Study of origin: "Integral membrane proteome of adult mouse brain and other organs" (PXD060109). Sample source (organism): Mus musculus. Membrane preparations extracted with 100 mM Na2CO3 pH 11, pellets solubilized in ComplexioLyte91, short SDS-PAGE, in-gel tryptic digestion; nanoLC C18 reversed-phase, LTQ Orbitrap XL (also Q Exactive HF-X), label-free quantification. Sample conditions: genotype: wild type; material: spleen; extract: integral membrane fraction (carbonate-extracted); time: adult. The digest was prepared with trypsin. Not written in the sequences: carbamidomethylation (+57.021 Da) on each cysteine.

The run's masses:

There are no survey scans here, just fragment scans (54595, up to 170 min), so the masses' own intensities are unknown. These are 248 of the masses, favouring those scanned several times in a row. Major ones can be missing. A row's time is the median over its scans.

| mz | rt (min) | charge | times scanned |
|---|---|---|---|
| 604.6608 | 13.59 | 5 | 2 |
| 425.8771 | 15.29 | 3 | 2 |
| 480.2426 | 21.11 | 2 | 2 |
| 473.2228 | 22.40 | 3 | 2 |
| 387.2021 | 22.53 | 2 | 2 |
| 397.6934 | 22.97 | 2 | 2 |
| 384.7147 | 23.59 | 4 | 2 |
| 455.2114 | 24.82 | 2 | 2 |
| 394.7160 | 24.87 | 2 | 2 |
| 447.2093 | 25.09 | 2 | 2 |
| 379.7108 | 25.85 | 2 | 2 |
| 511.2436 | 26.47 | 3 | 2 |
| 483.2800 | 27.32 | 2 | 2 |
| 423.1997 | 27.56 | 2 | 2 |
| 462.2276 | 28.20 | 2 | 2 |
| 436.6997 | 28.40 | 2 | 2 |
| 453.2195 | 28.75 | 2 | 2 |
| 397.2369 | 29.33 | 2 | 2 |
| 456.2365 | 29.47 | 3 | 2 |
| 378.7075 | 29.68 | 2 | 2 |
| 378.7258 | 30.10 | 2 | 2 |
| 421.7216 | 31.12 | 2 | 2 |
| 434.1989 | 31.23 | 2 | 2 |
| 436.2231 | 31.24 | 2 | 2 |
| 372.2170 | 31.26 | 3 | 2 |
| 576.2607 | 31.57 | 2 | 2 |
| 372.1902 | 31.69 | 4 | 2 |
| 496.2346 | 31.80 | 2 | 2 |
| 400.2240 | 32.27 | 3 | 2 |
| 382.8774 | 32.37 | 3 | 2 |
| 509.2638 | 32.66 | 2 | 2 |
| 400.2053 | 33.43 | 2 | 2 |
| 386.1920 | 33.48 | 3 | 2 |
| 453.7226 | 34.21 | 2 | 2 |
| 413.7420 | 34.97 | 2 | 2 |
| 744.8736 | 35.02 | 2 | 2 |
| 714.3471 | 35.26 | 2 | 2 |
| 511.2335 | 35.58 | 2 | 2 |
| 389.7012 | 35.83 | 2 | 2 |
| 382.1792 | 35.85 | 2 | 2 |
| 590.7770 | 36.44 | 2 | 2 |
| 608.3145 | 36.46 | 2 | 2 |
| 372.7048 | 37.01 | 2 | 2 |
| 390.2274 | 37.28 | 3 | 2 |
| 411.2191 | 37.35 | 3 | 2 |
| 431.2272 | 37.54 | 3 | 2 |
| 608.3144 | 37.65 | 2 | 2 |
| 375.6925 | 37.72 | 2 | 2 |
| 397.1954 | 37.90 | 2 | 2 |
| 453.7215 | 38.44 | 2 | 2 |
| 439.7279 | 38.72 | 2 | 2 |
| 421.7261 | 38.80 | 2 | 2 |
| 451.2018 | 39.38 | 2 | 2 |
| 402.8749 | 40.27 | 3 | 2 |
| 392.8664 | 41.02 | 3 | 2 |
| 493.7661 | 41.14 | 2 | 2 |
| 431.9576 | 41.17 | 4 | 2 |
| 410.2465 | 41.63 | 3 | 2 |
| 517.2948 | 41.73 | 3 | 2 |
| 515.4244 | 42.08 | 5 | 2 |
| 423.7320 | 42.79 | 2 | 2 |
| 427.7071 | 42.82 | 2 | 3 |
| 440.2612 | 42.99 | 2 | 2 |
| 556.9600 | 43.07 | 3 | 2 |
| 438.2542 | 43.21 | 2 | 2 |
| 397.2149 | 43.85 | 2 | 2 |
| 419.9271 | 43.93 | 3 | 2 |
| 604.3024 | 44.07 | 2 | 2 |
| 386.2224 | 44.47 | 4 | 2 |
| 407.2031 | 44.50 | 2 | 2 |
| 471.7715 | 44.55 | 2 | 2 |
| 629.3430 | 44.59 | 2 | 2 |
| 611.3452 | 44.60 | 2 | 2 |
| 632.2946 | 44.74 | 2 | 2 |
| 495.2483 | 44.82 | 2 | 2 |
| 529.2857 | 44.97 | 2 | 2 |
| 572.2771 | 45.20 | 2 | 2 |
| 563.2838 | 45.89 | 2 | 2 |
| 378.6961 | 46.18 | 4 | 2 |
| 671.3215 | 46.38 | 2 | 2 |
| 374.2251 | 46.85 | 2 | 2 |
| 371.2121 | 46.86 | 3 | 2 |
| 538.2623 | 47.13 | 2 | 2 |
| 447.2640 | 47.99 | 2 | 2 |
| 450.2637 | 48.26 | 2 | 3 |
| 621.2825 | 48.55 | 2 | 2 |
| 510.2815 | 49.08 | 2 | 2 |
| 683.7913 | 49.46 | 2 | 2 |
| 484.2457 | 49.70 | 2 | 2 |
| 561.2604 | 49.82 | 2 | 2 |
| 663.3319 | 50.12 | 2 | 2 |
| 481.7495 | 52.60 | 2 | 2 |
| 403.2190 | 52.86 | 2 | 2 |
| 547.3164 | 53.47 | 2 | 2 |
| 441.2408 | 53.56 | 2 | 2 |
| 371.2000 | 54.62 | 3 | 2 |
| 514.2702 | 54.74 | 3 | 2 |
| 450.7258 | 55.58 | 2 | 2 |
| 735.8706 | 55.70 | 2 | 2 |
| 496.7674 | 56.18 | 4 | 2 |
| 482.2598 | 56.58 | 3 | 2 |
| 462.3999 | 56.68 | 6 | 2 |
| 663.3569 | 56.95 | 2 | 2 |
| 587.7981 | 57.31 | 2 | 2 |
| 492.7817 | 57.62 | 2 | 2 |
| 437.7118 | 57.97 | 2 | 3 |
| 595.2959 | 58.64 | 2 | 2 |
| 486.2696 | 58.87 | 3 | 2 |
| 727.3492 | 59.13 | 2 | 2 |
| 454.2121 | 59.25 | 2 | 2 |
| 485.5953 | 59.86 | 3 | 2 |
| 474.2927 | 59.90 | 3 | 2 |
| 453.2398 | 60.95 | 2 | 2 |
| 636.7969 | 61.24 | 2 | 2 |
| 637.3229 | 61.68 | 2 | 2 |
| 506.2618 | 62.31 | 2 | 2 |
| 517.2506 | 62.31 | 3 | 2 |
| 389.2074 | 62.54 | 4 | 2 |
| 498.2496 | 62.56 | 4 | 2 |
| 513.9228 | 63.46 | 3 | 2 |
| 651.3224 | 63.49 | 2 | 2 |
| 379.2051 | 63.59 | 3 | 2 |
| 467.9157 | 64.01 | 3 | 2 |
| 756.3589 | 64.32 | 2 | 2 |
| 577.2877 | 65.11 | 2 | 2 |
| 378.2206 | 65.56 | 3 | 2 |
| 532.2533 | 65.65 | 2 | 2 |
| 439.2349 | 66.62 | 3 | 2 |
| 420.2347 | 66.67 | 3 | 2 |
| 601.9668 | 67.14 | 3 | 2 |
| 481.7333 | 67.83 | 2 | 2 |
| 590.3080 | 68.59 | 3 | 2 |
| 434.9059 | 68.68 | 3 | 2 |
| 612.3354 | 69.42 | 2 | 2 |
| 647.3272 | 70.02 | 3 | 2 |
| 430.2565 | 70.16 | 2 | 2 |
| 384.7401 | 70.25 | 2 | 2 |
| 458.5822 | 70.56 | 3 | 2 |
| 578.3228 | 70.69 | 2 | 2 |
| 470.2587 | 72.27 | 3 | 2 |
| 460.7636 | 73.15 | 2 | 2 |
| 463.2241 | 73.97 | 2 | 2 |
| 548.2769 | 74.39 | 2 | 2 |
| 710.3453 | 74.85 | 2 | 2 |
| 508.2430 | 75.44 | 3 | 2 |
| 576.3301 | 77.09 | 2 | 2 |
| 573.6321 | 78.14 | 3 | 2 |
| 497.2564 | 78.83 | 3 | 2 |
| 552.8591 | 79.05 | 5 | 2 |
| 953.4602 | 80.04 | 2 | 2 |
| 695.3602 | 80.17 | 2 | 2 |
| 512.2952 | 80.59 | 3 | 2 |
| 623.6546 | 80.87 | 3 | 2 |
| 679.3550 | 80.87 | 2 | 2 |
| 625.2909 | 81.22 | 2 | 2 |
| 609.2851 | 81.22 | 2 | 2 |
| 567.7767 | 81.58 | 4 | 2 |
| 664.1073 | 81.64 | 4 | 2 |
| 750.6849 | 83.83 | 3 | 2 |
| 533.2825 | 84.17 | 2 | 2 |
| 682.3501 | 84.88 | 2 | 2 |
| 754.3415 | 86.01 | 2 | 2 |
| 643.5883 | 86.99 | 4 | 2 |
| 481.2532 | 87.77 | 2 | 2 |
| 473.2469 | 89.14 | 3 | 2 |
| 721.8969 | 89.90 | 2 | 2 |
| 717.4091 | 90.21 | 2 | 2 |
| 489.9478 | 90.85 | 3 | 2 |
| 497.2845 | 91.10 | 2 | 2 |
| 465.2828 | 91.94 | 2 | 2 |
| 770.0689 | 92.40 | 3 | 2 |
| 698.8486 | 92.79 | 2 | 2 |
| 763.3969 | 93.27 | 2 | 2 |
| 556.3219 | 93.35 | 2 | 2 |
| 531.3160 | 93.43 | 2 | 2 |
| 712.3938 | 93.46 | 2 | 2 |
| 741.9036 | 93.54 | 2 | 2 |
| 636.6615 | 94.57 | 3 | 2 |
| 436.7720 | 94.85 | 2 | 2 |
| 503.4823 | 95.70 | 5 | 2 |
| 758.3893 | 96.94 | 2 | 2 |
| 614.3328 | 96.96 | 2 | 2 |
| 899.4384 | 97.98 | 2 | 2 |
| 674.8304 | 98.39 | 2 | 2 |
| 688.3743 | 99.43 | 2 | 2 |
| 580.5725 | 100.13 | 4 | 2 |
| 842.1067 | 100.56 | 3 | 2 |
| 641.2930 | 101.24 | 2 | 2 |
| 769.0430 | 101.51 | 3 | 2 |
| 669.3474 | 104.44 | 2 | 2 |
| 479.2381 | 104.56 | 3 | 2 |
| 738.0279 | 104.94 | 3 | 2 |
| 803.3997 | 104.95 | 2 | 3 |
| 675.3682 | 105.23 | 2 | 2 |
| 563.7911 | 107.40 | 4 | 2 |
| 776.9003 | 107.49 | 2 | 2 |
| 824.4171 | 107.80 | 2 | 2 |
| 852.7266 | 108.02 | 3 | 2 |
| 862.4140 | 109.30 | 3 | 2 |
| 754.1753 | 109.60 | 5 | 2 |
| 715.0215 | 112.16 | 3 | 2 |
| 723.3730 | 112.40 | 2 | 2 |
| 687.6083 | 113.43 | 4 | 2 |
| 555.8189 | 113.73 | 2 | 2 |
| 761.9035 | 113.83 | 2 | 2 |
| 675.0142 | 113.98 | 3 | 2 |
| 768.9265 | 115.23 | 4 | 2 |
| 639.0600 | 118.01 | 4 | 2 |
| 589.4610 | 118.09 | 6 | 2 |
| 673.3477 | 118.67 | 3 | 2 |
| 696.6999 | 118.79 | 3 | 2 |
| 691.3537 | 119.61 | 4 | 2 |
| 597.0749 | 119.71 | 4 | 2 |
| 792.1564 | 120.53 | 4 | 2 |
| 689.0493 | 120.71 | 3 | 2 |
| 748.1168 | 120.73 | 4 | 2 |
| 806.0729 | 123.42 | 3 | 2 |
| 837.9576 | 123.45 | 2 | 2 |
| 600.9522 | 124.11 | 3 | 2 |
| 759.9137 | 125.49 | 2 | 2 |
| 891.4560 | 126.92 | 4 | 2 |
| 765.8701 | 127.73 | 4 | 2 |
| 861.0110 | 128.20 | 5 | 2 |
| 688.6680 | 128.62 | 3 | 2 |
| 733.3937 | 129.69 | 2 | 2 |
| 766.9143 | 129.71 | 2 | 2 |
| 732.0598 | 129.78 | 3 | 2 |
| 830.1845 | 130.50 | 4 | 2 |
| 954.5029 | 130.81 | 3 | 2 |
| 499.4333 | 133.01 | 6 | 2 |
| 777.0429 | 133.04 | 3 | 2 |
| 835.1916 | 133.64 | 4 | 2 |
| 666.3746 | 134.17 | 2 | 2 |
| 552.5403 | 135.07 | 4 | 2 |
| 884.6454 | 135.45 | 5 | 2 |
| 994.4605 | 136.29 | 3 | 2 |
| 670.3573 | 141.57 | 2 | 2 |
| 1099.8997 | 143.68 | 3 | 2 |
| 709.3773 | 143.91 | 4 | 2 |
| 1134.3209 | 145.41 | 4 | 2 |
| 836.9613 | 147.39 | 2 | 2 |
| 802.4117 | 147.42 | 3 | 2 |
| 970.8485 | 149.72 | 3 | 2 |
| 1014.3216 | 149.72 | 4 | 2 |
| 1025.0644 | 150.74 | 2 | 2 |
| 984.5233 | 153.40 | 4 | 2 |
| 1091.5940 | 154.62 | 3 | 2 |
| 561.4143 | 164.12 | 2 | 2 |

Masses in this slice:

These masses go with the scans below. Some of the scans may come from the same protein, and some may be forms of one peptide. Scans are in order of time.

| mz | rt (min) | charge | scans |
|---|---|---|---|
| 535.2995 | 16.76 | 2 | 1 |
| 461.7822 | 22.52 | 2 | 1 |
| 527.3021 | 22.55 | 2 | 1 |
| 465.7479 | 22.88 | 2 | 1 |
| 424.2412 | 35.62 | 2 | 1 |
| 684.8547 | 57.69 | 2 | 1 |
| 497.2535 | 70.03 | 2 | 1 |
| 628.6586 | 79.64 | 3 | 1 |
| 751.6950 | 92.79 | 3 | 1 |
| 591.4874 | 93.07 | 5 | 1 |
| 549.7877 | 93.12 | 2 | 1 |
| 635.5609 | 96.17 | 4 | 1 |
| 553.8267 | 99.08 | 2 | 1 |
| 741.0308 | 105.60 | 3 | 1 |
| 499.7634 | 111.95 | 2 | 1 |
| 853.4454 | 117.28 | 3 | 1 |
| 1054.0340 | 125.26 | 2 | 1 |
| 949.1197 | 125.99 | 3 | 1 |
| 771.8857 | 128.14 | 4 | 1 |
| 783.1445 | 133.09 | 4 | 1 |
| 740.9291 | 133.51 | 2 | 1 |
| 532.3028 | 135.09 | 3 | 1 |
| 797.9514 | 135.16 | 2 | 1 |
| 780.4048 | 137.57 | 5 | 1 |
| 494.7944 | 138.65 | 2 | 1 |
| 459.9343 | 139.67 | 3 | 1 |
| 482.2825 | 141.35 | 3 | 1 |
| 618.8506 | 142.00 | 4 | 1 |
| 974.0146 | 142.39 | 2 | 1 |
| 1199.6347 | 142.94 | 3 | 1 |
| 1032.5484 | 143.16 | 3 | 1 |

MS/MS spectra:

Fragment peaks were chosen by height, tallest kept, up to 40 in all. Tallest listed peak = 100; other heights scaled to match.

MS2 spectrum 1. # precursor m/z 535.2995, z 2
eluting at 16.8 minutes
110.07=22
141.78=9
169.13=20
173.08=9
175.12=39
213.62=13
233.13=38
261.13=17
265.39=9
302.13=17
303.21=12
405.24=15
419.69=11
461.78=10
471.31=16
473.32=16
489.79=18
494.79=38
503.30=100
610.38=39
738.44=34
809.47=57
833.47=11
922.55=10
Candidate: M[Oxidation]LAQHAVKR
Chance of being right: 99%
Matched peaks: p-CH4SO²⁺ = 503.30 | y7 = 809.47 | y5 = 610.38 | y1 = 175.12 | a2 = 233.13 | y6 = 738.44 | Imm-H = 110.07 | b2 = 261.13 | y4 = 473.32 | y7²⁺ = 405.24 | y2 = 303.21 | y8 = 922.55 | y8²⁺ = 461.78

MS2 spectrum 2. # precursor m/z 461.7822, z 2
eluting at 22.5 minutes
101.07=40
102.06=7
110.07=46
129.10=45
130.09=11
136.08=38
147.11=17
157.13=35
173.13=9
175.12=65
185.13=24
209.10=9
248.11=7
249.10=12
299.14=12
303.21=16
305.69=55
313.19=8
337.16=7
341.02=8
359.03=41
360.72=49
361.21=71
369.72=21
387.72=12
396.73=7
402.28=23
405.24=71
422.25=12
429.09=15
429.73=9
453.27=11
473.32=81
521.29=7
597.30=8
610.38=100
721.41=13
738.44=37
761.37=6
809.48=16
Relative to scan 1, this peptide measures about 147.03 Da lighter. The peaks in common include scan 1's y1, y2, y4, y5, y6, y7 and y7²⁺.
Candidate: LAQHAVKR
Chance of being right: 99%
Matched peaks: y5 = 610.38 | y4 = 473.32 | y7²⁺ = 405.24 | y6-NH3²⁺ = 361.21 | y1 = 175.12 | y5²⁺ = 305.69 | Imm-H = 110.07 | Imm-Q = 101.07 | y6 = 738.44 | a2 = 157.13 | b2 = 185.13 | y3 = 402.28 | y6²⁺ = 369.72 | y2 = 303.21 | y7 = 809.48 | y6-NH3 = 721.41 | p-NH3²⁺ = 453.27 | internal HA = 209.10 | b3 = 313.19 | b5 = 521.29 | y7-NH3²⁺ = 396.73 | internal AQH = 337.16

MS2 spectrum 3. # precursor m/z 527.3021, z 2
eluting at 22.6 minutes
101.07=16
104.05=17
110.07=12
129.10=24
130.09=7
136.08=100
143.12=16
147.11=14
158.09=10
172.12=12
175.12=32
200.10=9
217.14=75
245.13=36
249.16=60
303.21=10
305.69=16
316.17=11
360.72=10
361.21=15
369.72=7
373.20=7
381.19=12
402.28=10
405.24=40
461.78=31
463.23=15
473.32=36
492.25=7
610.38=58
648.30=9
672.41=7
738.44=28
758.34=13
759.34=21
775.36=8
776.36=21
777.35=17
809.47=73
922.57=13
Relative to scan 1, the neutral mass is about 15.99 Da lighter. The peaks in common include that scan's y1, y2, y4, y5, y6, y7, y7²⁺ and y8²⁺. Moved by the same mass: that scan's b2 to 245.13.
Candidate: MLAQHAVKR
Chance of being right: 99%
Matched peaks: a2 = 217.14 | y7 = 809.47 | y5 = 610.38 | y7²⁺ = 405.24 | y4 = 473.32 | b2 = 245.13 | y1 = 175.12 | y8²⁺ = 461.78 | y6 = 738.44 | Imm-M = 104.05 | Imm-Q = 101.07 | y5²⁺ = 305.69 | y6-NH3²⁺ = 361.21 | Imm-H = 110.07 | b3 = 316.17 | y2 = 303.21 | y3 = 402.28 | y1-NH3 = 158.09 | internal AQ = 200.10 | y6²⁺ = 369.72

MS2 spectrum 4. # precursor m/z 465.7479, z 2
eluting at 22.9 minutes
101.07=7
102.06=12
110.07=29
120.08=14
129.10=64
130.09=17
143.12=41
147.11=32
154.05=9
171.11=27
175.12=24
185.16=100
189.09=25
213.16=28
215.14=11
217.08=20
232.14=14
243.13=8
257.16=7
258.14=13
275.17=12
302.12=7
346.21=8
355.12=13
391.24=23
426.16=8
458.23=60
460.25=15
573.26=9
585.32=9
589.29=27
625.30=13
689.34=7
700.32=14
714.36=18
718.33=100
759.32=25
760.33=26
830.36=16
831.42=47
Candidate: VLEENAQK
Chance of being right: 99%
Matched peaks: a2 = 185.16 | y6 = 718.33 | y1-H2O = 129.10 | y7 = 831.42 | y1 = 147.11 | b2 = 213.16 | y5 = 589.29 | y1-NH3 = 130.09 | y4 = 460.25 | y6-H2O = 700.32 | y2-NH3 = 258.14 | y2 = 275.17 | Imm-E = 102.06 | internal LE-CO = 215.14 | y3 = 346.21 | internal LE = 243.13 | y2-H2O = 257.16 | Imm-Q = 101.07

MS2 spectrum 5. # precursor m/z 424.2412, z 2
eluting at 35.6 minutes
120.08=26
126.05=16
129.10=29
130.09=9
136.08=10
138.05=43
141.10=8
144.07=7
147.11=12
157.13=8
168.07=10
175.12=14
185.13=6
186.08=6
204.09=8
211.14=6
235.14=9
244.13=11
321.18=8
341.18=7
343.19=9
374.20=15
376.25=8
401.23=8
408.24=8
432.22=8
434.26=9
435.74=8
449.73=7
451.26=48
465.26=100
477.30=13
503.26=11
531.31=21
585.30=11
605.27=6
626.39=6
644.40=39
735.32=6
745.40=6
Candidate: unassigned

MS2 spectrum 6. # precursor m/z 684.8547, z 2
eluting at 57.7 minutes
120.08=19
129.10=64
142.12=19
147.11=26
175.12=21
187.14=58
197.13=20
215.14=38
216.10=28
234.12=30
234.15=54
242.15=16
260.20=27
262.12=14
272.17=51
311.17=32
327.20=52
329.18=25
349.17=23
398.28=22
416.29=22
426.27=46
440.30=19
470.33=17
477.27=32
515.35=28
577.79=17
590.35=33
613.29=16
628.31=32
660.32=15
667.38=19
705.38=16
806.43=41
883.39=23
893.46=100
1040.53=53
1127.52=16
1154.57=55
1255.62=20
Candidate: ITNFSTDIKDSK
Chance of being right: 99%
Matched peaks: y8 = 893.46 | y1-H2O = 129.10 | a2 = 187.14 | y10 = 1154.57 | y2 = 234.15 | y9 = 1040.53 | y7 = 806.43 | b2 = 215.14 | y5 = 590.35 | y4 = 477.27 | b3-H2O = 311.17 | y11²⁺ = 628.31 | internal NF-CO = 234.12 | internal TN = 216.10 | y1 = 147.11 | b3 = 329.18 | y3 = 349.17 | y11 = 1255.62 | b2-H2O = 197.13 | Imm-F = 120.08 | y10²⁺ = 577.79 | y6 = 705.38 | internal NF = 262.12

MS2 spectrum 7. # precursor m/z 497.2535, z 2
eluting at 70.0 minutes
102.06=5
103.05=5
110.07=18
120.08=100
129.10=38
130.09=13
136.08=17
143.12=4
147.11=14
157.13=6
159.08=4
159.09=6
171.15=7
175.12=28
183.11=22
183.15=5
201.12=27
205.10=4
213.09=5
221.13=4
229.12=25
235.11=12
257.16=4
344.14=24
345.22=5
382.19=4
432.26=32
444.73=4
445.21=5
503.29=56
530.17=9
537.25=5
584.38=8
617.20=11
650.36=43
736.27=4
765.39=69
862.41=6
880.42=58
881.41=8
Candidate: LDFSNELR
Chance of being right: 40%
Matched peaks: Imm-F = 120.08 | y6 = 765.39 | y7 = 880.42 | y1 = 175.12 | a2 = 201.12 | b2 = 229.12 | internal FS = 235.11 | y7-H2O = 862.41 | b4-H2O = 445.21 | Imm-E = 102.06

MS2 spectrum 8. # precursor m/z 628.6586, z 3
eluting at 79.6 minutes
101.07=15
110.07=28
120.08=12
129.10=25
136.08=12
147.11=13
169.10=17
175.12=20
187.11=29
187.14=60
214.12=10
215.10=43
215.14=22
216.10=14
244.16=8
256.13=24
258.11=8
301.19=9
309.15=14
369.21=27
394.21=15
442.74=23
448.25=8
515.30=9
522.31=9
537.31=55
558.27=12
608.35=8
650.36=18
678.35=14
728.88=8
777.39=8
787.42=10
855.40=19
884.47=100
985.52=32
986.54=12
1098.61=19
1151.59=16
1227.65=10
Candidate: VDVNTGAELTPHQTFVR
Chance of being right: 99%
Matched peaks: y7 = 884.47 | internal LT-CO = 187.14 | b2 = 215.10 | y8 = 985.52 | a2 = 187.11 | Imm-H = 110.07 | y7²⁺ = 442.74 | internal LT = 215.14 | y1 = 175.12 | y9 = 1098.61 | y5 = 650.36 | Imm-Q = 101.07 | y6²⁺ = 394.21 | y12²⁺ = 678.35 | internal NT = 216.10 | Imm-F = 120.08 | y6 = 787.42 | y10 = 1227.65 | internal VN = 214.12 | y4 = 522.31 | y13²⁺ = 728.88 | y14-NH3²⁺ = 777.39

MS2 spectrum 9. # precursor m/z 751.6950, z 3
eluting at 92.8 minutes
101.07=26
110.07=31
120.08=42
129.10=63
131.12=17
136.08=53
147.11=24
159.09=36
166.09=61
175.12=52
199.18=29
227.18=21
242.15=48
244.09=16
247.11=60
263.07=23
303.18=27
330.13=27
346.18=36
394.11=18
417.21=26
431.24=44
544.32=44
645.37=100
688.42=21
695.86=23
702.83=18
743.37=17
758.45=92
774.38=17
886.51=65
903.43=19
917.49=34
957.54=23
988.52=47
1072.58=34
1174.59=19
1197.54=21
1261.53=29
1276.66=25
Candidate: VM[Oxidation]VATQQEMM[Oxidation]DAQLTLQQR
Chance of being right: 70%
Also possible: VM[Oxidation]VATQQEM[Oxidation]MDAQLTLQQR, 25%
Positional isomers that this scan does not fully resolve.
Matched peaks, assuming the first: y5 = 645.37 | y6 = 758.45 | y7 = 886.51 | b2 = 247.11 | y1 = 175.12 | internal QL = 242.15 | y4 = 544.32 | y3 = 431.24 | b3 = 346.18 | y9 = 1072.58 | y2 = 303.18 | Imm-Q = 101.07 | b4 = 417.21 | internal M[Oxidation]D = 263.07 | y8 = 957.54 | b8 = 903.43 | internal MM[Oxidation]D = 394.11 | b7 = 774.38

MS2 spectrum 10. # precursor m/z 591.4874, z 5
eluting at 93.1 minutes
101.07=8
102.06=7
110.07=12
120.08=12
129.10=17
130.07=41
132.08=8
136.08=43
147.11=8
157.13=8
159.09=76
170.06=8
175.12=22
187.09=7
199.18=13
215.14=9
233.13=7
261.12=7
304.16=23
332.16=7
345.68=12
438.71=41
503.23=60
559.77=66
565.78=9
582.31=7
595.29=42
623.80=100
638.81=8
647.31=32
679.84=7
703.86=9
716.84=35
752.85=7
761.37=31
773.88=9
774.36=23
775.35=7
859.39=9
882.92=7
Candidate: YPALHKPENQDIDWGALEGETREER
Chance of being right: 99%
Matched peaks: y11²⁺ = 623.80 | Imm-W = 159.09 | y9²⁺ = 559.77 | y8²⁺ = 503.23 | Imm-Y = 136.08 | y10²⁺ = 595.29 | y7²⁺ = 438.71 | y12²⁺ = 716.84 | b11²⁺ = 647.31 | b13²⁺ = 761.37 | y13²⁺ = 774.36 | y2 = 304.16 | y1 = 175.12 | Imm-H = 110.07 | y5²⁺ = 345.68 | b12²⁺ = 703.86 | y7-NH3 = 859.39 | Imm-Q = 101.07 | b15²⁺ = 882.92 | b3 = 332.16 | a2 = 233.13 | Imm-E = 102.06 | b2 = 261.12 | b13-NH3²⁺ = 752.85 | b5 = 582.31

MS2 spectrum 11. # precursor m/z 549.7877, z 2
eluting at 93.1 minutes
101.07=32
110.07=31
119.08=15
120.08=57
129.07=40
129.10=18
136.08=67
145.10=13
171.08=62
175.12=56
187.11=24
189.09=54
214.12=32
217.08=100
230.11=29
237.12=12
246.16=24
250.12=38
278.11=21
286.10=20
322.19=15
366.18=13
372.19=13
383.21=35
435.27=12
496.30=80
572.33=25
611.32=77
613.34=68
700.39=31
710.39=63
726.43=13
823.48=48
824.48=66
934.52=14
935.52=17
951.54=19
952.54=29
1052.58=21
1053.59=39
Candidate: [Formyl]-QEIQHLFR
Chance of being right: 60%
Matched peaks: Imm-F = 120.08 | y1 = 175.12 | a1 = 129.07 | Imm-Q = 101.07 | Imm-H = 110.07 | y5 = 700.39 | y4 = 572.33 | b2 = 286.10 | y2 = 322.19 | y3 = 435.27

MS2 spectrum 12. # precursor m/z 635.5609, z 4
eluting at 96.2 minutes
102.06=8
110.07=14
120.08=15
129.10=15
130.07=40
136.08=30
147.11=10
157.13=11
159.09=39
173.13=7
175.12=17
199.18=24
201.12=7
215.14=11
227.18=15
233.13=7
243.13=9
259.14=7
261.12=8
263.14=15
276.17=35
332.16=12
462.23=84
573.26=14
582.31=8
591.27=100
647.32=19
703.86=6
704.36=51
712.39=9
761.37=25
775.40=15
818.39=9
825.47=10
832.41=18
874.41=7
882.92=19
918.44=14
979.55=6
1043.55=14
Against scan 10, this peptide measures about 414.19 Da lighter. The peaks in common include scan 10's b2, b3, b5, b11²⁺, b12²⁺, b13²⁺, b15²⁺ and y1.
Candidate: YPALHKPENQDIDWGALEGETR
Chance of being right: 99%
Matched peaks: y5 = 591.27 | y4 = 462.23 | y6 = 704.36 | Imm-W = 159.09 | y2 = 276.17 | Imm-Y = 136.08 | b13²⁺ = 761.37 | b15²⁺ = 882.92 | b11²⁺ = 647.32 | y8 = 832.41 | y1 = 175.12 | y7 = 775.40 | y5-H2O = 573.26 | Imm-H = 110.07 | b16²⁺ = 918.44 | b3 = 332.16 | internal LE-CO = 215.14 | internal LE = 243.13 | b2 = 261.12 | Imm-E = 102.06 | b5 = 582.31 | a2 = 233.13 | y2-NH3 = 259.14 | b15-NH3²⁺ = 874.41 | b12²⁺ = 703.86

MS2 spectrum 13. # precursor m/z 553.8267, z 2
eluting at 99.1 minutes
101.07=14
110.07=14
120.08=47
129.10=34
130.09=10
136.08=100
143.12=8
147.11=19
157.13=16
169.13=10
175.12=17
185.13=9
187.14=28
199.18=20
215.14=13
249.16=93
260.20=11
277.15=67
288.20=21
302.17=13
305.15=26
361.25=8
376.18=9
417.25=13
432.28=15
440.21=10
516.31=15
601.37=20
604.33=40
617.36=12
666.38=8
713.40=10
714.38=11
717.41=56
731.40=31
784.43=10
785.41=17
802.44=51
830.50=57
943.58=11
Candidate: YLIIGDATLK
Chance of being right: 99%
Matched peaks: Imm-Y = 136.08 | a2 = 249.16 | b2 = 277.15 | y8 = 830.50 | y7 = 717.41 | y6 = 604.33 | y1-H2O = 129.10 | internal TL-CO = 187.14 | y1 = 147.11 | y4 = 432.28 | internal TL = 215.14 | y2 = 260.20 | y9 = 943.58 | y1-NH3 = 130.09 | y3 = 361.25

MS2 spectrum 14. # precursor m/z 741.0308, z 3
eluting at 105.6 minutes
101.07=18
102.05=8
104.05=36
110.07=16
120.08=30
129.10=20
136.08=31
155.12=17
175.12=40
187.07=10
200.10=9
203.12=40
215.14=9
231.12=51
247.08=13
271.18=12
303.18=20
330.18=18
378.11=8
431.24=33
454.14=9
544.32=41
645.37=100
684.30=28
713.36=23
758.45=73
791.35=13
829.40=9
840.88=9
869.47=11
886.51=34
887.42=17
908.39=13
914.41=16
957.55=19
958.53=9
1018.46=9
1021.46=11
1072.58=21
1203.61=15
Candidate: VMVATQQEMMDAQLTLQQR
Chance of being right: 99%
Matched peaks: y5 = 645.37 | y6 = 758.45 | b2 = 231.12 | y4 = 544.32 | y1 = 175.12 | a2 = 203.12 | Imm-M = 104.05 | y7 = 886.51 | y3 = 431.24 | y9 = 1072.58 | y2 = 303.18 | y8 = 957.55 | b3 = 330.18 | Imm-Q = 101.07 | y10 = 1203.61 | internal MD = 247.08 | internal DA = 187.07 | internal AQ = 200.10 | internal LT = 215.14 | Imm-E = 102.05 | internal MMD = 378.11

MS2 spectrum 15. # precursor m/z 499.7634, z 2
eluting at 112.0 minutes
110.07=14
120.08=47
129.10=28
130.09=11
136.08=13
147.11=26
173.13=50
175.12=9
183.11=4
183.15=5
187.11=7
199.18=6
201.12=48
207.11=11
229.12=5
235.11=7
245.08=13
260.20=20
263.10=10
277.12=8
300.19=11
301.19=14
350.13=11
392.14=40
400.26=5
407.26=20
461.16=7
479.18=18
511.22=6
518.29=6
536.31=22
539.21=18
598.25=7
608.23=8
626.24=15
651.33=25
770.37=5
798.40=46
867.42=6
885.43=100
Candidate: ISFDEFIK
Chance of being right: 99%
Matched peaks: y7 = 885.43 | a2 = 173.13 | b2 = 201.12 | Imm-F = 120.08 | y6 = 798.40 | internal FDE = 392.14 | y1-H2O = 129.10 | y1 = 147.11 | y5 = 651.33 | y4 = 536.31 | y2 = 260.20 | y3 = 407.26 | internal SFDE = 479.18 | internal FDEF = 539.21 | internal DE = 245.08 | y1-NH3 = 130.09 | internal SFD = 350.13 | internal SF-CO = 207.11 | internal FD = 263.10 | internal EF = 277.12 | internal SF = 235.11 | y7-H2O = 867.42 | y4-H2O = 518.29 | b2-H2O = 183.11

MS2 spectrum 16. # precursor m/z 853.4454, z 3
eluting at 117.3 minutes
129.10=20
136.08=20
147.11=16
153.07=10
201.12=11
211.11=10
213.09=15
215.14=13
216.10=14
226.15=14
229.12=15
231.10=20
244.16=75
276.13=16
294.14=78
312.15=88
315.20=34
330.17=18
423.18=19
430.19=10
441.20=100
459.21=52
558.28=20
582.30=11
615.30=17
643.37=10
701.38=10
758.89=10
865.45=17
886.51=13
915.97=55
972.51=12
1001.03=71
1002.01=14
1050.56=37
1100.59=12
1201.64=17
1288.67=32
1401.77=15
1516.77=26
Candidate: [Formyl]-ISTEVGITNVDLSTVDKDQSIAPK
Chance of being right: 90%
Matched peaks: b4-H2O = 441.20 | b3-H2O = 312.15 | y2 = 244.16 | y19²⁺ = 1001.03 | y17²⁺ = 915.97 | b4 = 459.21 | y20²⁺ = 1050.56 | y3 = 315.20 | y12 = 1288.67 | y14 = 1516.77 | internal TE = 231.10 | y1-H2O = 129.10 | b5 = 558.28 | b3 = 330.17 | y11 = 1201.64 | b6 = 615.30 | y16²⁺ = 865.45 | y1 = 147.11 | y13 = 1401.77 | internal TE-H2O = 213.09 | b2 = 229.12 | y2-H2O = 226.15 | internal TN = 216.10 | y8 = 886.51 | internal IT = 215.14 | y18²⁺ = 972.51 | y10 = 1100.59 | a2 = 201.12 | internal TNVD = 430.19 | y14²⁺ = 758.89 | b2-H2O = 211.11 | y13²⁺ = 701.38 | y6 = 643.37

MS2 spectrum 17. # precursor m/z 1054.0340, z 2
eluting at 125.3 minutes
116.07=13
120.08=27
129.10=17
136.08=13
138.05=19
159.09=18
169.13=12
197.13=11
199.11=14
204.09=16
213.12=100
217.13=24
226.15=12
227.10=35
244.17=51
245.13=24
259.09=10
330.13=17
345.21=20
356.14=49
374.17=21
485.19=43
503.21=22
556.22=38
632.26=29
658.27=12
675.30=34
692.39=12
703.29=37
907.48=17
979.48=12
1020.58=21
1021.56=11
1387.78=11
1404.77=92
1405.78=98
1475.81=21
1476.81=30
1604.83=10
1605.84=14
Candidate: FPEEEAPSTVLSQSLFTPK
Chance of being right: 99%
Matched peaks: y13+i = 1405.78 | y13 = 1404.77 | y2 = 244.17 | internal PEE = 356.14 | internal PEEE = 485.19 | internal PEEEA = 556.22 | b6 = 703.29 | a6 = 675.30 | y14+i = 1476.81 | b5 = 632.26 | Imm-F = 120.08 | a2 = 217.13 | b2 = 245.13 | b4 = 503.21 | y14 = 1475.81 | b3 = 374.17 | y9 = 1020.58 | y3 = 345.21 | internal EEA = 330.13 | y8 = 907.48 | y1-H2O = 129.10 | y15+i = 1605.84 | y6 = 692.39 | y2-H2O = 226.15 | y15 = 1604.83

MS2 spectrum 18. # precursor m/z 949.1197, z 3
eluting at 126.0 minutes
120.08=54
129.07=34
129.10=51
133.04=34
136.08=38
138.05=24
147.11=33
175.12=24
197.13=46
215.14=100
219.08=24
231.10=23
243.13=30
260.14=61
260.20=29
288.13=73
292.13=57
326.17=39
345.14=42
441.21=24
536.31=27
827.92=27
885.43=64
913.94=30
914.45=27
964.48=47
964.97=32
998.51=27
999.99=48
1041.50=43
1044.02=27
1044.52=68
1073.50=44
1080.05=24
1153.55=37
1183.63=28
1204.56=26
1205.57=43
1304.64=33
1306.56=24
Relative to scan 15, the neutral mass is about 1846.83 Da heavier. Shared peaks include that scan's y1, y2, y4 and y7.
Candidate: EITENLM[Oxidation]ATGDLDQDGKISFDEFIK
Chance of being right: 99%
Matched peaks: a2 = 215.14 | y7 = 885.43 | y4-NH3²⁺ = 260.14 | Imm-F = 120.08 | y1-H2O = 129.10 | y18²⁺ = 999.99 | y17²⁺ = 964.48 | y19²⁺ = 1073.50 | y19-CH4SO²⁺ = 1041.50 | internal TEN = 345.14 | y5²⁺ = 326.17 | y1 = 147.11 | y16²⁺ = 913.94 | b2 = 243.13 | y2 = 260.20 | y10 = 1183.63 | y14²⁺ = 827.92 | y8 = 998.51 | y4 = 536.31 | internal M[Oxidation]A = 219.08 | internal TE = 231.10

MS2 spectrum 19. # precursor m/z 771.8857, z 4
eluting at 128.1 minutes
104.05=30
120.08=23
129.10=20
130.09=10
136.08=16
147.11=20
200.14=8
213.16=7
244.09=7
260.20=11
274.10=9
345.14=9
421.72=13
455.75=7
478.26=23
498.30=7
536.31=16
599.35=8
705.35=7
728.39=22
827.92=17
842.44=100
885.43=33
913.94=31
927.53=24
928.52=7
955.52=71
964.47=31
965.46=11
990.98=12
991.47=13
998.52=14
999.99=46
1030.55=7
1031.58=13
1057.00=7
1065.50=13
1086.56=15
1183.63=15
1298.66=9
Compared with scan 15, the neutral mass is about 2086.00 Da heavier. The peaks in common include that scan's y1, y2, y4 and y7.
Candidate: VREITENLMATGDLDQDGKISFDEFIK
Chance of being right: 99%
Matched peaks: b7 = 842.44 | b8 = 955.52 | y18²⁺ = 999.99 | y7 = 885.43 | y17²⁺ = 964.47 | y16²⁺ = 913.94 | Imm-M = 104.05 | a8 = 927.53 | b8²⁺ = 478.26 | b2-NH3²⁺ = 120.08 | b6 = 728.39 | y1-H2O = 129.10 | y1 = 147.11 | y14²⁺ = 827.92 | y4 = 536.31 | b9 = 1086.56 | y10 = 1183.63 | y8 = 998.52 | y18-NH3²⁺ = 991.47 | y19²⁺ = 1065.50 | b7²⁺ = 421.72 | y18-H2O²⁺ = 990.98 | y2 = 260.20 | y1-NH3 = 130.09 | y11 = 1298.66 | internal TGD = 274.10 | internal TEN = 345.14 | b5 = 599.35 | y19-NH3²⁺ = 1057.00 | y12-NH3²⁺ = 705.35 | b4 = 498.30 | internal EN = 244.09

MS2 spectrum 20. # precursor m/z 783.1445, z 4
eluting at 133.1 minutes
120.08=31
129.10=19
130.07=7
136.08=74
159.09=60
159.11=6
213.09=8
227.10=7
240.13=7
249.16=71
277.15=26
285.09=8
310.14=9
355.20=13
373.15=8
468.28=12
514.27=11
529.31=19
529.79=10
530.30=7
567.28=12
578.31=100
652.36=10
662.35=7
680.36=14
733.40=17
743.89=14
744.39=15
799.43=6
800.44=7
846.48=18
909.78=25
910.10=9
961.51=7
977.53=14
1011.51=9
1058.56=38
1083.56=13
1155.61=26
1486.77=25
Candidate: YLWDASVEPDPEKIPSFPPDLGFPERK
Chance of being right: 90%
Matched peaks: y10²⁺ = 578.31 | Imm-Y = 136.08 | a2 = 249.16 | Imm-W = 159.09 | y9 = 1058.56 | Imm-F = 120.08 | y10 = 1155.61 | b2 = 277.15 | y13 = 1486.77 | y4 = 529.31 | y1-H2O = 129.10 | y7 = 846.48 | y6 = 733.40 | y13²⁺+i = 744.39 | internal PDPEKI = 680.36 | y13²⁺ = 743.89 | y17²⁺ = 977.53 | y19²⁺ = 1083.56 | internal PDPEK = 567.28 | internal PEKI = 468.28 | y9²⁺ = 529.79 | internal PDP = 310.14 | internal PD = 213.09 | internal WDA = 373.15 | y8 = 961.51 | internal EP = 227.10

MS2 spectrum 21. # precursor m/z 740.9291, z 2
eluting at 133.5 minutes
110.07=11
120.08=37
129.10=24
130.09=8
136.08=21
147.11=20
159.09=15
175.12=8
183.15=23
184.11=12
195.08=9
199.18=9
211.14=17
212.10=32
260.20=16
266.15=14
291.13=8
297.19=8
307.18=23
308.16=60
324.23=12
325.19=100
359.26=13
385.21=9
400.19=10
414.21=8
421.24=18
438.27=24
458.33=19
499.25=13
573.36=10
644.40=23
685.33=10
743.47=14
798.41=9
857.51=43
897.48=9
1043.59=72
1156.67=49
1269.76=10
Candidate: NPILWNVADVVIK
Chance of being right: 99%
Matched peaks: b3 = 325.19 | y9 = 1043.59 | b3-NH3 = 308.16 | y10 = 1156.67 | y8 = 857.51 | b2 = 212.10 | y1-H2O = 129.10 | b4 = 438.27 | y6 = 644.40 | internal PI-CO = 183.15 | b3-H2O = 307.18 | y1 = 147.11 | y4 = 458.33 | b4-NH3 = 421.24 | internal PI = 211.14 | y2 = 260.20 | Imm-W = 159.09 | y7 = 743.47 | y3 = 359.26 | internal PIL = 324.23 | a2 = 184.11 | y11 = 1269.76 | y5 = 573.36 | b2-NH3 = 195.08 | internal VADV = 385.21 | y1-NH3 = 130.09 | internal LWN = 414.21 | a3 = 297.19

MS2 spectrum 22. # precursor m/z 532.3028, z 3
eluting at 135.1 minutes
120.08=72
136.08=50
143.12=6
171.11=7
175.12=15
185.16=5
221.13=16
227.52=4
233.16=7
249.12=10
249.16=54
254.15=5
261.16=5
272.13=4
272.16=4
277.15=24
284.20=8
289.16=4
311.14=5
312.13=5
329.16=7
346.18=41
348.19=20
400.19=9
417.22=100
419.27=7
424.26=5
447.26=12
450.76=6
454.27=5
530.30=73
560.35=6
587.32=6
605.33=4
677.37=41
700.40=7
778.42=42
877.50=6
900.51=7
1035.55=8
Candidate: YLAVLGTVTFLAGNR
Chance of being right: 99%
Matched peaks: y4 = 417.22 | y5 = 530.30 | Imm-F = 120.08 | a2 = 249.16 | Imm-Y = 136.08 | y7 = 778.42 | y6 = 677.37 | y3 = 346.18 | b2 = 277.15 | b3 = 348.19 | internal TF-CO = 221.13 | y1 = 175.12 | b4 = 447.26 | internal TF = 249.12 | y4-NH3 = 400.19 | internal LAV = 284.20 | y10 = 1035.55 | b7-H2O = 700.40 | internal FL-CO = 233.16 | internal AV = 171.11 | a4 = 419.27 | y3-NH3 = 329.16 | b9-H2O = 900.51 | internal AV-CO = 143.12 | y8 = 877.50 | b5 = 560.35 | internal FL = 261.16 | internal LGT-H2O = 254.15 | y2-NH3 = 272.13 | internal LGT = 272.16 | y2 = 289.16

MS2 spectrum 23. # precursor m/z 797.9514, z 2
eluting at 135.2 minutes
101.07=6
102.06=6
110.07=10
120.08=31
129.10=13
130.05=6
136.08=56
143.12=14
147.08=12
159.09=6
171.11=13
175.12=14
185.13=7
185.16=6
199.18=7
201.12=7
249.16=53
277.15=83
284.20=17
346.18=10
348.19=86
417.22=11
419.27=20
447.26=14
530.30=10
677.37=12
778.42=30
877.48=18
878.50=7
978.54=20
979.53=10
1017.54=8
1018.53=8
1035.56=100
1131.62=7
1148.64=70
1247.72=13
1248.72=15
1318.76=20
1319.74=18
Same neutral mass as scan 22, at another charge and at about the same time. The peaks in common include scan 22's y1, y3, y4, y5, y6, y7, y8 and y10.
Candidate: YLAVLGTVTFLAGNR
Chance of being right: 99%
Matched peaks: y10 = 1035.56 | b3 = 348.19 | b2 = 277.15 | y11 = 1148.64 | Imm-Y = 136.08 | a2 = 249.16 | Imm-F = 120.08 | y7 = 778.42 | y9 = 978.54 | y13 = 1318.76 | a4 = 419.27 | y8 = 877.48 | internal LAV = 284.20 | y12+i = 1248.72 | y1 = 175.12 | b4 = 447.26 | internal AV-CO = 143.12 | y12 = 1247.72 | internal AV = 171.11 | y6 = 677.37 | y4 = 417.22 | y5 = 530.30 | y3 = 346.18 | y10-NH3 = 1018.53 | y10-H2O = 1017.54 | y11-NH3 = 1131.62 | internal LA = 185.13 | internal TV = 201.12

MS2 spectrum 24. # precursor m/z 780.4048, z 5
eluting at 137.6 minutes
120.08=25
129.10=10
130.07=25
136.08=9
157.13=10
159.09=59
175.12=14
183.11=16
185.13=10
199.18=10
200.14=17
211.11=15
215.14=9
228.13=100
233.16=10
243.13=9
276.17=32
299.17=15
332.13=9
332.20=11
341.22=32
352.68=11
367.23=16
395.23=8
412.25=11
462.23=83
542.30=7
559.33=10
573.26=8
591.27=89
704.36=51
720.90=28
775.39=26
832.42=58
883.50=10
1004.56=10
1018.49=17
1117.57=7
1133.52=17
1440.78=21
Against scan 12, this peptide measures about 1358.77 Da heavier. The peaks in common include that scan's y1, y2, y4, y5, y6, y7 and y8.
Candidate: LNLAFIANLFNKYPALHKPENQDIDWGALEGETR
Chance of being right: 90%
Matched peaks: b2 = 228.13 | y5 = 591.27 | y4 = 462.23 | Imm-W = 159.09 | y8 = 832.42 | y6 = 704.36 | b3 = 341.22 | y2 = 276.17 | y7 = 775.39 | Imm-F = 120.08 | y10 = 1133.52 | y9 = 1018.49 | a2 = 200.14 | internal NLA = 299.17 | b2-NH3 = 211.11 | y1 = 175.12 | y6²⁺ = 352.68 | internal LAF = 332.20 | b4 = 412.25 | internal LA = 185.13 | internal LA-CO = 157.13 | b5 = 559.33 | Imm-Y = 136.08 | internal LE-CO = 215.14 | internal LE = 243.13 | y5-H2O = 573.26 | b4-NH3 = 395.23 | b5-NH3 = 542.30

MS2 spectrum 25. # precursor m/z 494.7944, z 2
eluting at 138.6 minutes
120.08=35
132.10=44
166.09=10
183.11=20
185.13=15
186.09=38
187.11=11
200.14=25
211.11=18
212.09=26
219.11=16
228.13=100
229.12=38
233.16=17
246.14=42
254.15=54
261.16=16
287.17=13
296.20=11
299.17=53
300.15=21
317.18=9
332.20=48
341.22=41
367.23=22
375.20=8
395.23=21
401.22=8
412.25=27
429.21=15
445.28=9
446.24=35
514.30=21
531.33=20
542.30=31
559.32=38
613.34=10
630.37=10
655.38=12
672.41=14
Compared with scan 24, this peptide measures about 2909.41 Da lighter. The peaks in common include scan 24's b2, b3, b4 and b5.
Candidate: LNLAFIANL
Chance of being right: 99%
Matched peaks: b2 = 228.13 | y3-H2O = 299.17 | internal LAF = 332.20 | y1 = 132.10 | y2 = 246.14 | b3 = 341.22 | b5 = 559.32 | internal AN = 186.09 | y2-NH3 = 229.12 | internal NLAF = 446.24 | Imm-F = 120.08 | b5-NH3 = 542.30 | b4 = 412.25 | a2 = 200.14 | b4-NH3 = 395.23 | y3-NH3 = 300.15 | a5 = 531.33 | b2-NH3 = 211.11 | internal FI-CO = 233.16 | internal AF = 219.11 | internal FI = 261.16 | internal LA = 185.13 | b6 = 672.41 | b6-NH3 = 655.38 | internal LAFI = 445.28 | y3 = 317.18

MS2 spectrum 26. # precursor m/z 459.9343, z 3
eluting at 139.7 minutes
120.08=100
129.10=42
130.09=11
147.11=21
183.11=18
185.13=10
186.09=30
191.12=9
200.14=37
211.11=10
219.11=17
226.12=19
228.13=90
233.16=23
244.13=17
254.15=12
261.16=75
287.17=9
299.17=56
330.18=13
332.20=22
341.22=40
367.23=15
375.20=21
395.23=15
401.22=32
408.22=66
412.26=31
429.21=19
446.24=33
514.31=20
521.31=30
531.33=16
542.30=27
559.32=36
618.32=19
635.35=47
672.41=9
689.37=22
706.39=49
Relative to scan 25, the neutral mass is about 389.21 Da heavier. Recurring here: that scan's b2, b3, b4, b5 and b6. Shifted by that mass: scan 25's y1 to 521.31 (y4 here), y2 to 635.35 (y5 here), y3 to 706.39 (y6 here).
Candidate: LNLAFIANLFNK
Chance of being right: 99%
Matched peaks: Imm-F = 120.08 | b2 = 228.13 | y2 = 261.16 | y3 = 408.22 | internal NLA = 299.17 | y6 = 706.39 | y5 = 635.35 | y1-H2O = 129.10 | b3 = 341.22 | a2 = 200.14 | b5 = 559.32 | internal NLAF = 446.24 | b4 = 412.26 | internal AN = 186.09 | y4 = 521.31 | b5-NH3 = 542.30 | internal LAF = 332.20 | y6-NH3 = 689.37 | internal NLF = 375.20 | y1 = 147.11 | y5-NH3 = 618.32 | internal AF = 219.11 | y2-NH3 = 244.13 | a5 = 531.33 | b4-NH3 = 395.23 | y1-NH3 = 130.09 | internal LA = 185.13 | b2-NH3 = 211.11 | b6 = 672.41 | internal AF-CO = 191.12

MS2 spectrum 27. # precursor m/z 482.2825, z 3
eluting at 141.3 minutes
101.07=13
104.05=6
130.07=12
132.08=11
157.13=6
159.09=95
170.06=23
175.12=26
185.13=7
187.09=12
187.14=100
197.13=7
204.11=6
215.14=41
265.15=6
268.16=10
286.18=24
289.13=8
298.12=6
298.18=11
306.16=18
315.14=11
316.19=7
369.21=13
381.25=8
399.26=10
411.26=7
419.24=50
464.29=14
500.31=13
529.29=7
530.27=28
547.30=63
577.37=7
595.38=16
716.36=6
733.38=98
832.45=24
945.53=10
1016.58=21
Candidate: TLTLALVWQLMR
Chance of being right: 99%
Matched peaks: a2 = 187.14 | y5 = 733.38 | Imm-W = 159.09 | y4 = 547.30 | y3 = 419.24 | b2 = 215.14 | y4-NH3 = 530.27 | y1 = 175.12 | internal TLA = 286.18 | y6 = 832.45 | y8 = 1016.58 | y2 = 306.16 | b6-H2O = 595.38 | b5 = 500.31 | Imm-Q = 101.07 | b3-H2O = 298.18 | internal WQ = 315.14 | y7 = 945.53 | internal LTLA = 399.26 | internal TLA-H2O = 268.16 | y2-NH3 = 289.13 | b3 = 316.19 | b4-H2O = 411.26 | internal LA = 185.13 | y4-H2O = 529.29 | b2-H2O = 197.13 | internal LA-CO = 157.13 | y5-NH3 = 716.36 | Imm-M = 104.05

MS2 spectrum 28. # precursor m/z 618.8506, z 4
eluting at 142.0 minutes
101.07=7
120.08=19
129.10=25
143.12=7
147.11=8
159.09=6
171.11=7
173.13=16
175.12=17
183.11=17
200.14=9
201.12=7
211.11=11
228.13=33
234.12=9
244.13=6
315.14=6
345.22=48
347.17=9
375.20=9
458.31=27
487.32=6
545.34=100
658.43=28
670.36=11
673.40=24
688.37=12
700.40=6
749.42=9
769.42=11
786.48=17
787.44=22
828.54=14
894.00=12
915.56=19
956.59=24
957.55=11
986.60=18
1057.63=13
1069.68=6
Candidate: LNFAQLKEEVDKAASGLLSIGLR
Chance of being right: 99%
Matched peaks: y5 = 545.34 | y3 = 345.22 | b2 = 228.13 | y6 = 658.43 | y4 = 458.31 | y9 = 915.56 | Imm-F = 120.08 | y10 = 986.60 | internal LS-H2O = 183.11 | y1 = 175.12 | internal LS-CO = 173.13 | y8 = 828.54 | y11 = 1057.63 | b2-NH3 = 211.11 | b6-NH3 = 670.36 | b3 = 375.20 | a2 = 200.14 | internal FAQ = 347.17 | internal LS = 201.12 | internal GL-CO = 143.12 | Imm-Q = 101.07 | internal GL = 171.11 | internal DK = 244.13
Likely interfering peptide: EGKPYLVLGLLWQVIK [z=3] - y1 = 147.11 | y4 = 487.32 | y5 = 673.40 | b6 = 688.37 | y6 = 786.48 | b7 = 787.44 | y8 = 956.59 | y9 = 1069.68

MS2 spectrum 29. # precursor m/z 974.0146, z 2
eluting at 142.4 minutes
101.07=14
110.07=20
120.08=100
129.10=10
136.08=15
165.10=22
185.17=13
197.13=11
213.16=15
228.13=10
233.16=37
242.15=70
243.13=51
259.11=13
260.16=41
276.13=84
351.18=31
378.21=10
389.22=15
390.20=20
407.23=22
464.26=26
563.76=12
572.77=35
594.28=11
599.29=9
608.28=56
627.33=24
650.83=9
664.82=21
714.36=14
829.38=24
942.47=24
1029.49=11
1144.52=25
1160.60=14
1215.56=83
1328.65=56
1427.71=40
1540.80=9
Candidate: VNHLYSDLSDALVIFQL
Chance of being right: 99%
Matched peaks: Imm-F = 120.08 | internal FQ = 276.13 | b11 = 1215.56 | y2-H2O = 242.15 | b12 = 1328.65 | b11²⁺ = 608.28 | y2-NH3 = 243.13 | y2 = 260.16 | b13 = 1427.71 | b10²⁺ = 572.77 | b3 = 351.18 | b4 = 464.26 | b10 = 1144.52 | b8 = 942.47 | b5 = 627.33 | b7 = 829.38 | y3 = 407.23 | b12²⁺ = 664.82 | y3-NH3 = 390.20 | Imm-H = 110.07 | Imm-Y = 136.08 | y3-H2O = 389.22 | internal LV = 213.16 | Imm-Q = 101.07 | b6 = 714.36 | internal LV-CO = 185.17 | b10-H2O²⁺ = 563.76 | b14 = 1540.80 | b11-H2O²⁺ = 599.29

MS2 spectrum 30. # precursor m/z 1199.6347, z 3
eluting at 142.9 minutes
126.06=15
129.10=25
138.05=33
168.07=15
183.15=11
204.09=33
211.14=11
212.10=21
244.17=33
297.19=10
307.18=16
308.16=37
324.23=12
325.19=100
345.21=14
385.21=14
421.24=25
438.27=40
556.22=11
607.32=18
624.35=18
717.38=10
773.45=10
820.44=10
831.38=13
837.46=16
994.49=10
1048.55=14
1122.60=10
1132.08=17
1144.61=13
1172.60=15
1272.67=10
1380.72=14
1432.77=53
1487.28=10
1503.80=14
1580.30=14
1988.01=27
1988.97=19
Candidate: NPILWNVADVVIKFPEEEAPSTVLS[Formyl]QSLFTPK
Chance of being right: 20%
Also possible: NPILWNVADVVIKFPEEEAPSTVLSQS[Formyl]LFTPK, 20%
Positional isomers that this scan does not fully resolve.
Matched peaks, assuming the first: b3 = 325.19 | y13 = 1432.77 | b4 = 438.27 | b3-NH3 = 308.16 | y2 = 244.17 | y18 = 1988.01 | b4-NH3 = 421.24 | y1-H2O = 129.10 | b2 = 212.10 | b5-NH3 = 607.32 | b5 = 624.35 | y20²⁺ = 1132.08 | b3-H2O = 307.18 | b7 = 837.46 | y28²⁺ = 1580.30 | y25²⁺ = 1380.72 | y3 = 345.21 | internal VADV = 385.21 | y14 = 1503.80 | y9 = 1048.55 | internal PIL = 324.23 | internal PEEEA = 556.22 | internal PI = 211.14 | internal PI-CO = 183.15 | a3 = 297.19 | y18²⁺ = 994.49 | b10 = 1122.60 | y27²⁺ = 1487.28 | b7-NH3 = 820.44

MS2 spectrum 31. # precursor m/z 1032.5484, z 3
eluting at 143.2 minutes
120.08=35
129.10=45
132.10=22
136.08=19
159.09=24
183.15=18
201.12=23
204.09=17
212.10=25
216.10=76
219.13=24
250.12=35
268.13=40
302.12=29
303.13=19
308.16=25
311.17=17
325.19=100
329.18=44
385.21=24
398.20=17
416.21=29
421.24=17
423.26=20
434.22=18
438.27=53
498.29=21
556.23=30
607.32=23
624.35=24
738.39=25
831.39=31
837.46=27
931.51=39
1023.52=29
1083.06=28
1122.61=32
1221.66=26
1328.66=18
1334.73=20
Compared with scan 21, this peptide measures about 1614.78 Da heavier. Shared peaks include scan 21's b2, b3 and b4.
Candidate: NPILWNVADVVIKFPEEEAPSTVLSQSL
Chance of being right: 99%
Matched peaks: b3 = 325.19 | internal SQ = 216.10 | b4 = 438.27 | y3-H2O = 329.18 | y9 = 931.51 | Imm-F = 120.08 | internal PEEEA = 556.23 | y4-H2O = 416.21 | b9 = 1023.52 | b19²⁺ = 1083.06 | b7 = 837.46 | b11 = 1221.66 | b2 = 212.10 | b3-NH3 = 308.16 | b6 = 738.39 | internal VADV = 385.21 | Imm-W = 159.09 | y2 = 219.13 | b5 = 624.35 | b5-NH3 = 607.32 | y2-H2O = 201.12 | y1 = 132.10 | internal PSTVL = 498.29 | b12 = 1334.73 | internal SQS = 303.13 | y4 = 434.22 | b4-NH3 = 421.24

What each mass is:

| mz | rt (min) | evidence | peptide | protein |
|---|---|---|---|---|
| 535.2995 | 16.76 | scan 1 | M[Oxidation]LAQHAVKR | Rpn2 |
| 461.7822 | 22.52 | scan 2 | LAQHAVKR | Rpn2 |
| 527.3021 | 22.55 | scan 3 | MLAQHAVKR | Rpn2 |
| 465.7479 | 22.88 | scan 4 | VLEENAQK | Vps39 |
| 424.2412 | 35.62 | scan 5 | no label | - |
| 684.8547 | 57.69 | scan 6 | ITNFSTDIKDSK | Lcp1 |
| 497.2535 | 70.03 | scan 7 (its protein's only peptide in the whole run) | LDFSNELR (only a guess) | Rbl1, if the peptide is right (rests on one peptide) |
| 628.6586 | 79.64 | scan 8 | VDVNTGAELTPHQTFVR | Rpn2 |
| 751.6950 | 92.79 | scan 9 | VM[Oxidation]VATQQEMM[Oxidation]DAQLTLQQR (site uncertain) | Ndufb7 |
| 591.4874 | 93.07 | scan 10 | YPALHKPENQDIDWGALEGETREER | Lcp1 |
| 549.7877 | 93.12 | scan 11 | [Formyl]-QEIQHLFR (uncertain) | Rpn2, if the peptide is right |
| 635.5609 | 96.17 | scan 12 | YPALHKPENQDIDWGALEGETR | Lcp1 |
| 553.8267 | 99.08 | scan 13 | YLIIGDATLK | Rpn2 |
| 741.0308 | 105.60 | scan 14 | VMVATQQEMMDAQLTLQQR | Ndufb7 |
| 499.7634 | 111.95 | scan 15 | ISFDEFIK | Lcp1 |
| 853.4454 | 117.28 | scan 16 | [Formyl]-ISTEVGITNVDLSTVDKDQSIAPK | Rpn2 |
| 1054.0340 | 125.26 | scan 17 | FPEEEAPSTVLSQSLFTPK | Rpn2 |
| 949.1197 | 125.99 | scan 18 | EITENLM[Oxidation]ATGDLDQDGKISFDEFIK | Lcp1 |
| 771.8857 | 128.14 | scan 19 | VREITENLMATGDLDQDGKISFDEFIK | Lcp1 |
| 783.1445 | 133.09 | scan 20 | YLWDASVEPDPEKIPSFPPDLGFPERK | Ndufb7 |
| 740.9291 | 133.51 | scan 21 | NPILWNVADVVIK | Rpn2 |
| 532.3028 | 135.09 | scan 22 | YLAVLGTVTFLAGNR | Rpn2 |
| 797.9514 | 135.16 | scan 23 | YLAVLGTVTFLAGNR | Rpn2 |
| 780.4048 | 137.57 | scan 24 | LNLAFIANLFNKYPALHKPENQDIDWGALEGETR | Lcp1 |
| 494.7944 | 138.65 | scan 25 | LNLAFIANL | Lcp1 |
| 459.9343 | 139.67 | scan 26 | LNLAFIANLFNK | Lcp1 |
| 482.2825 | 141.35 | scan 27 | TLTLALVWQLMR | Lcp1 (or a close relative) |
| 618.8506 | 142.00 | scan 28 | LNFAQLKEEVDKAASGLLSIGLR | Acsf2 |
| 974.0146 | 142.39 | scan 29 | VNHLYSDLSDALVIFQL | Lcp1 |
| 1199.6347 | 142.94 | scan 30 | NPILWNVADVVIKFPEEEAPSTVLS[Formyl]QSLFTPK (only a guess) | Rpn2, if the peptide is right |
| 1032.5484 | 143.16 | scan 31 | NPILWNVADVVIKFPEEEAPSTVLSQSL | Rpn2 |

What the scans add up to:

- Scans 1, 2, 3, 8, 13, 16, 17, 21, 22, 23 and 31: 9 peptides of Dolichyl-diphosphooligosaccharide--protein glycosyltransferase subunit 2 (Rpn2, Q9DBG6). These scans cover residues 369-392, 421-437, 482-523 and 605-628 of its 631 residues. Scans 11 and 30 may belong here too.
- Scans 6, 10, 12, 15, 18, 19, 24, 25, 26, 27 and 29: 11 peptides of Plastin-2 (Lcp1, Q61233). These scans cover residues 50-76, 286-297, 362-398, 413-429 and 489-500 of its 627 residues. 1 of the peptides could also come from a close relative.
- Scans 9, 14 and 20: 2 peptides of NADH dehydrogenase [ubiquinone] 1 beta subcomplex subunit 7 (Ndufb7, Q9CR61). These scans cover residues 9-35 and 38-56 of its 137 residues.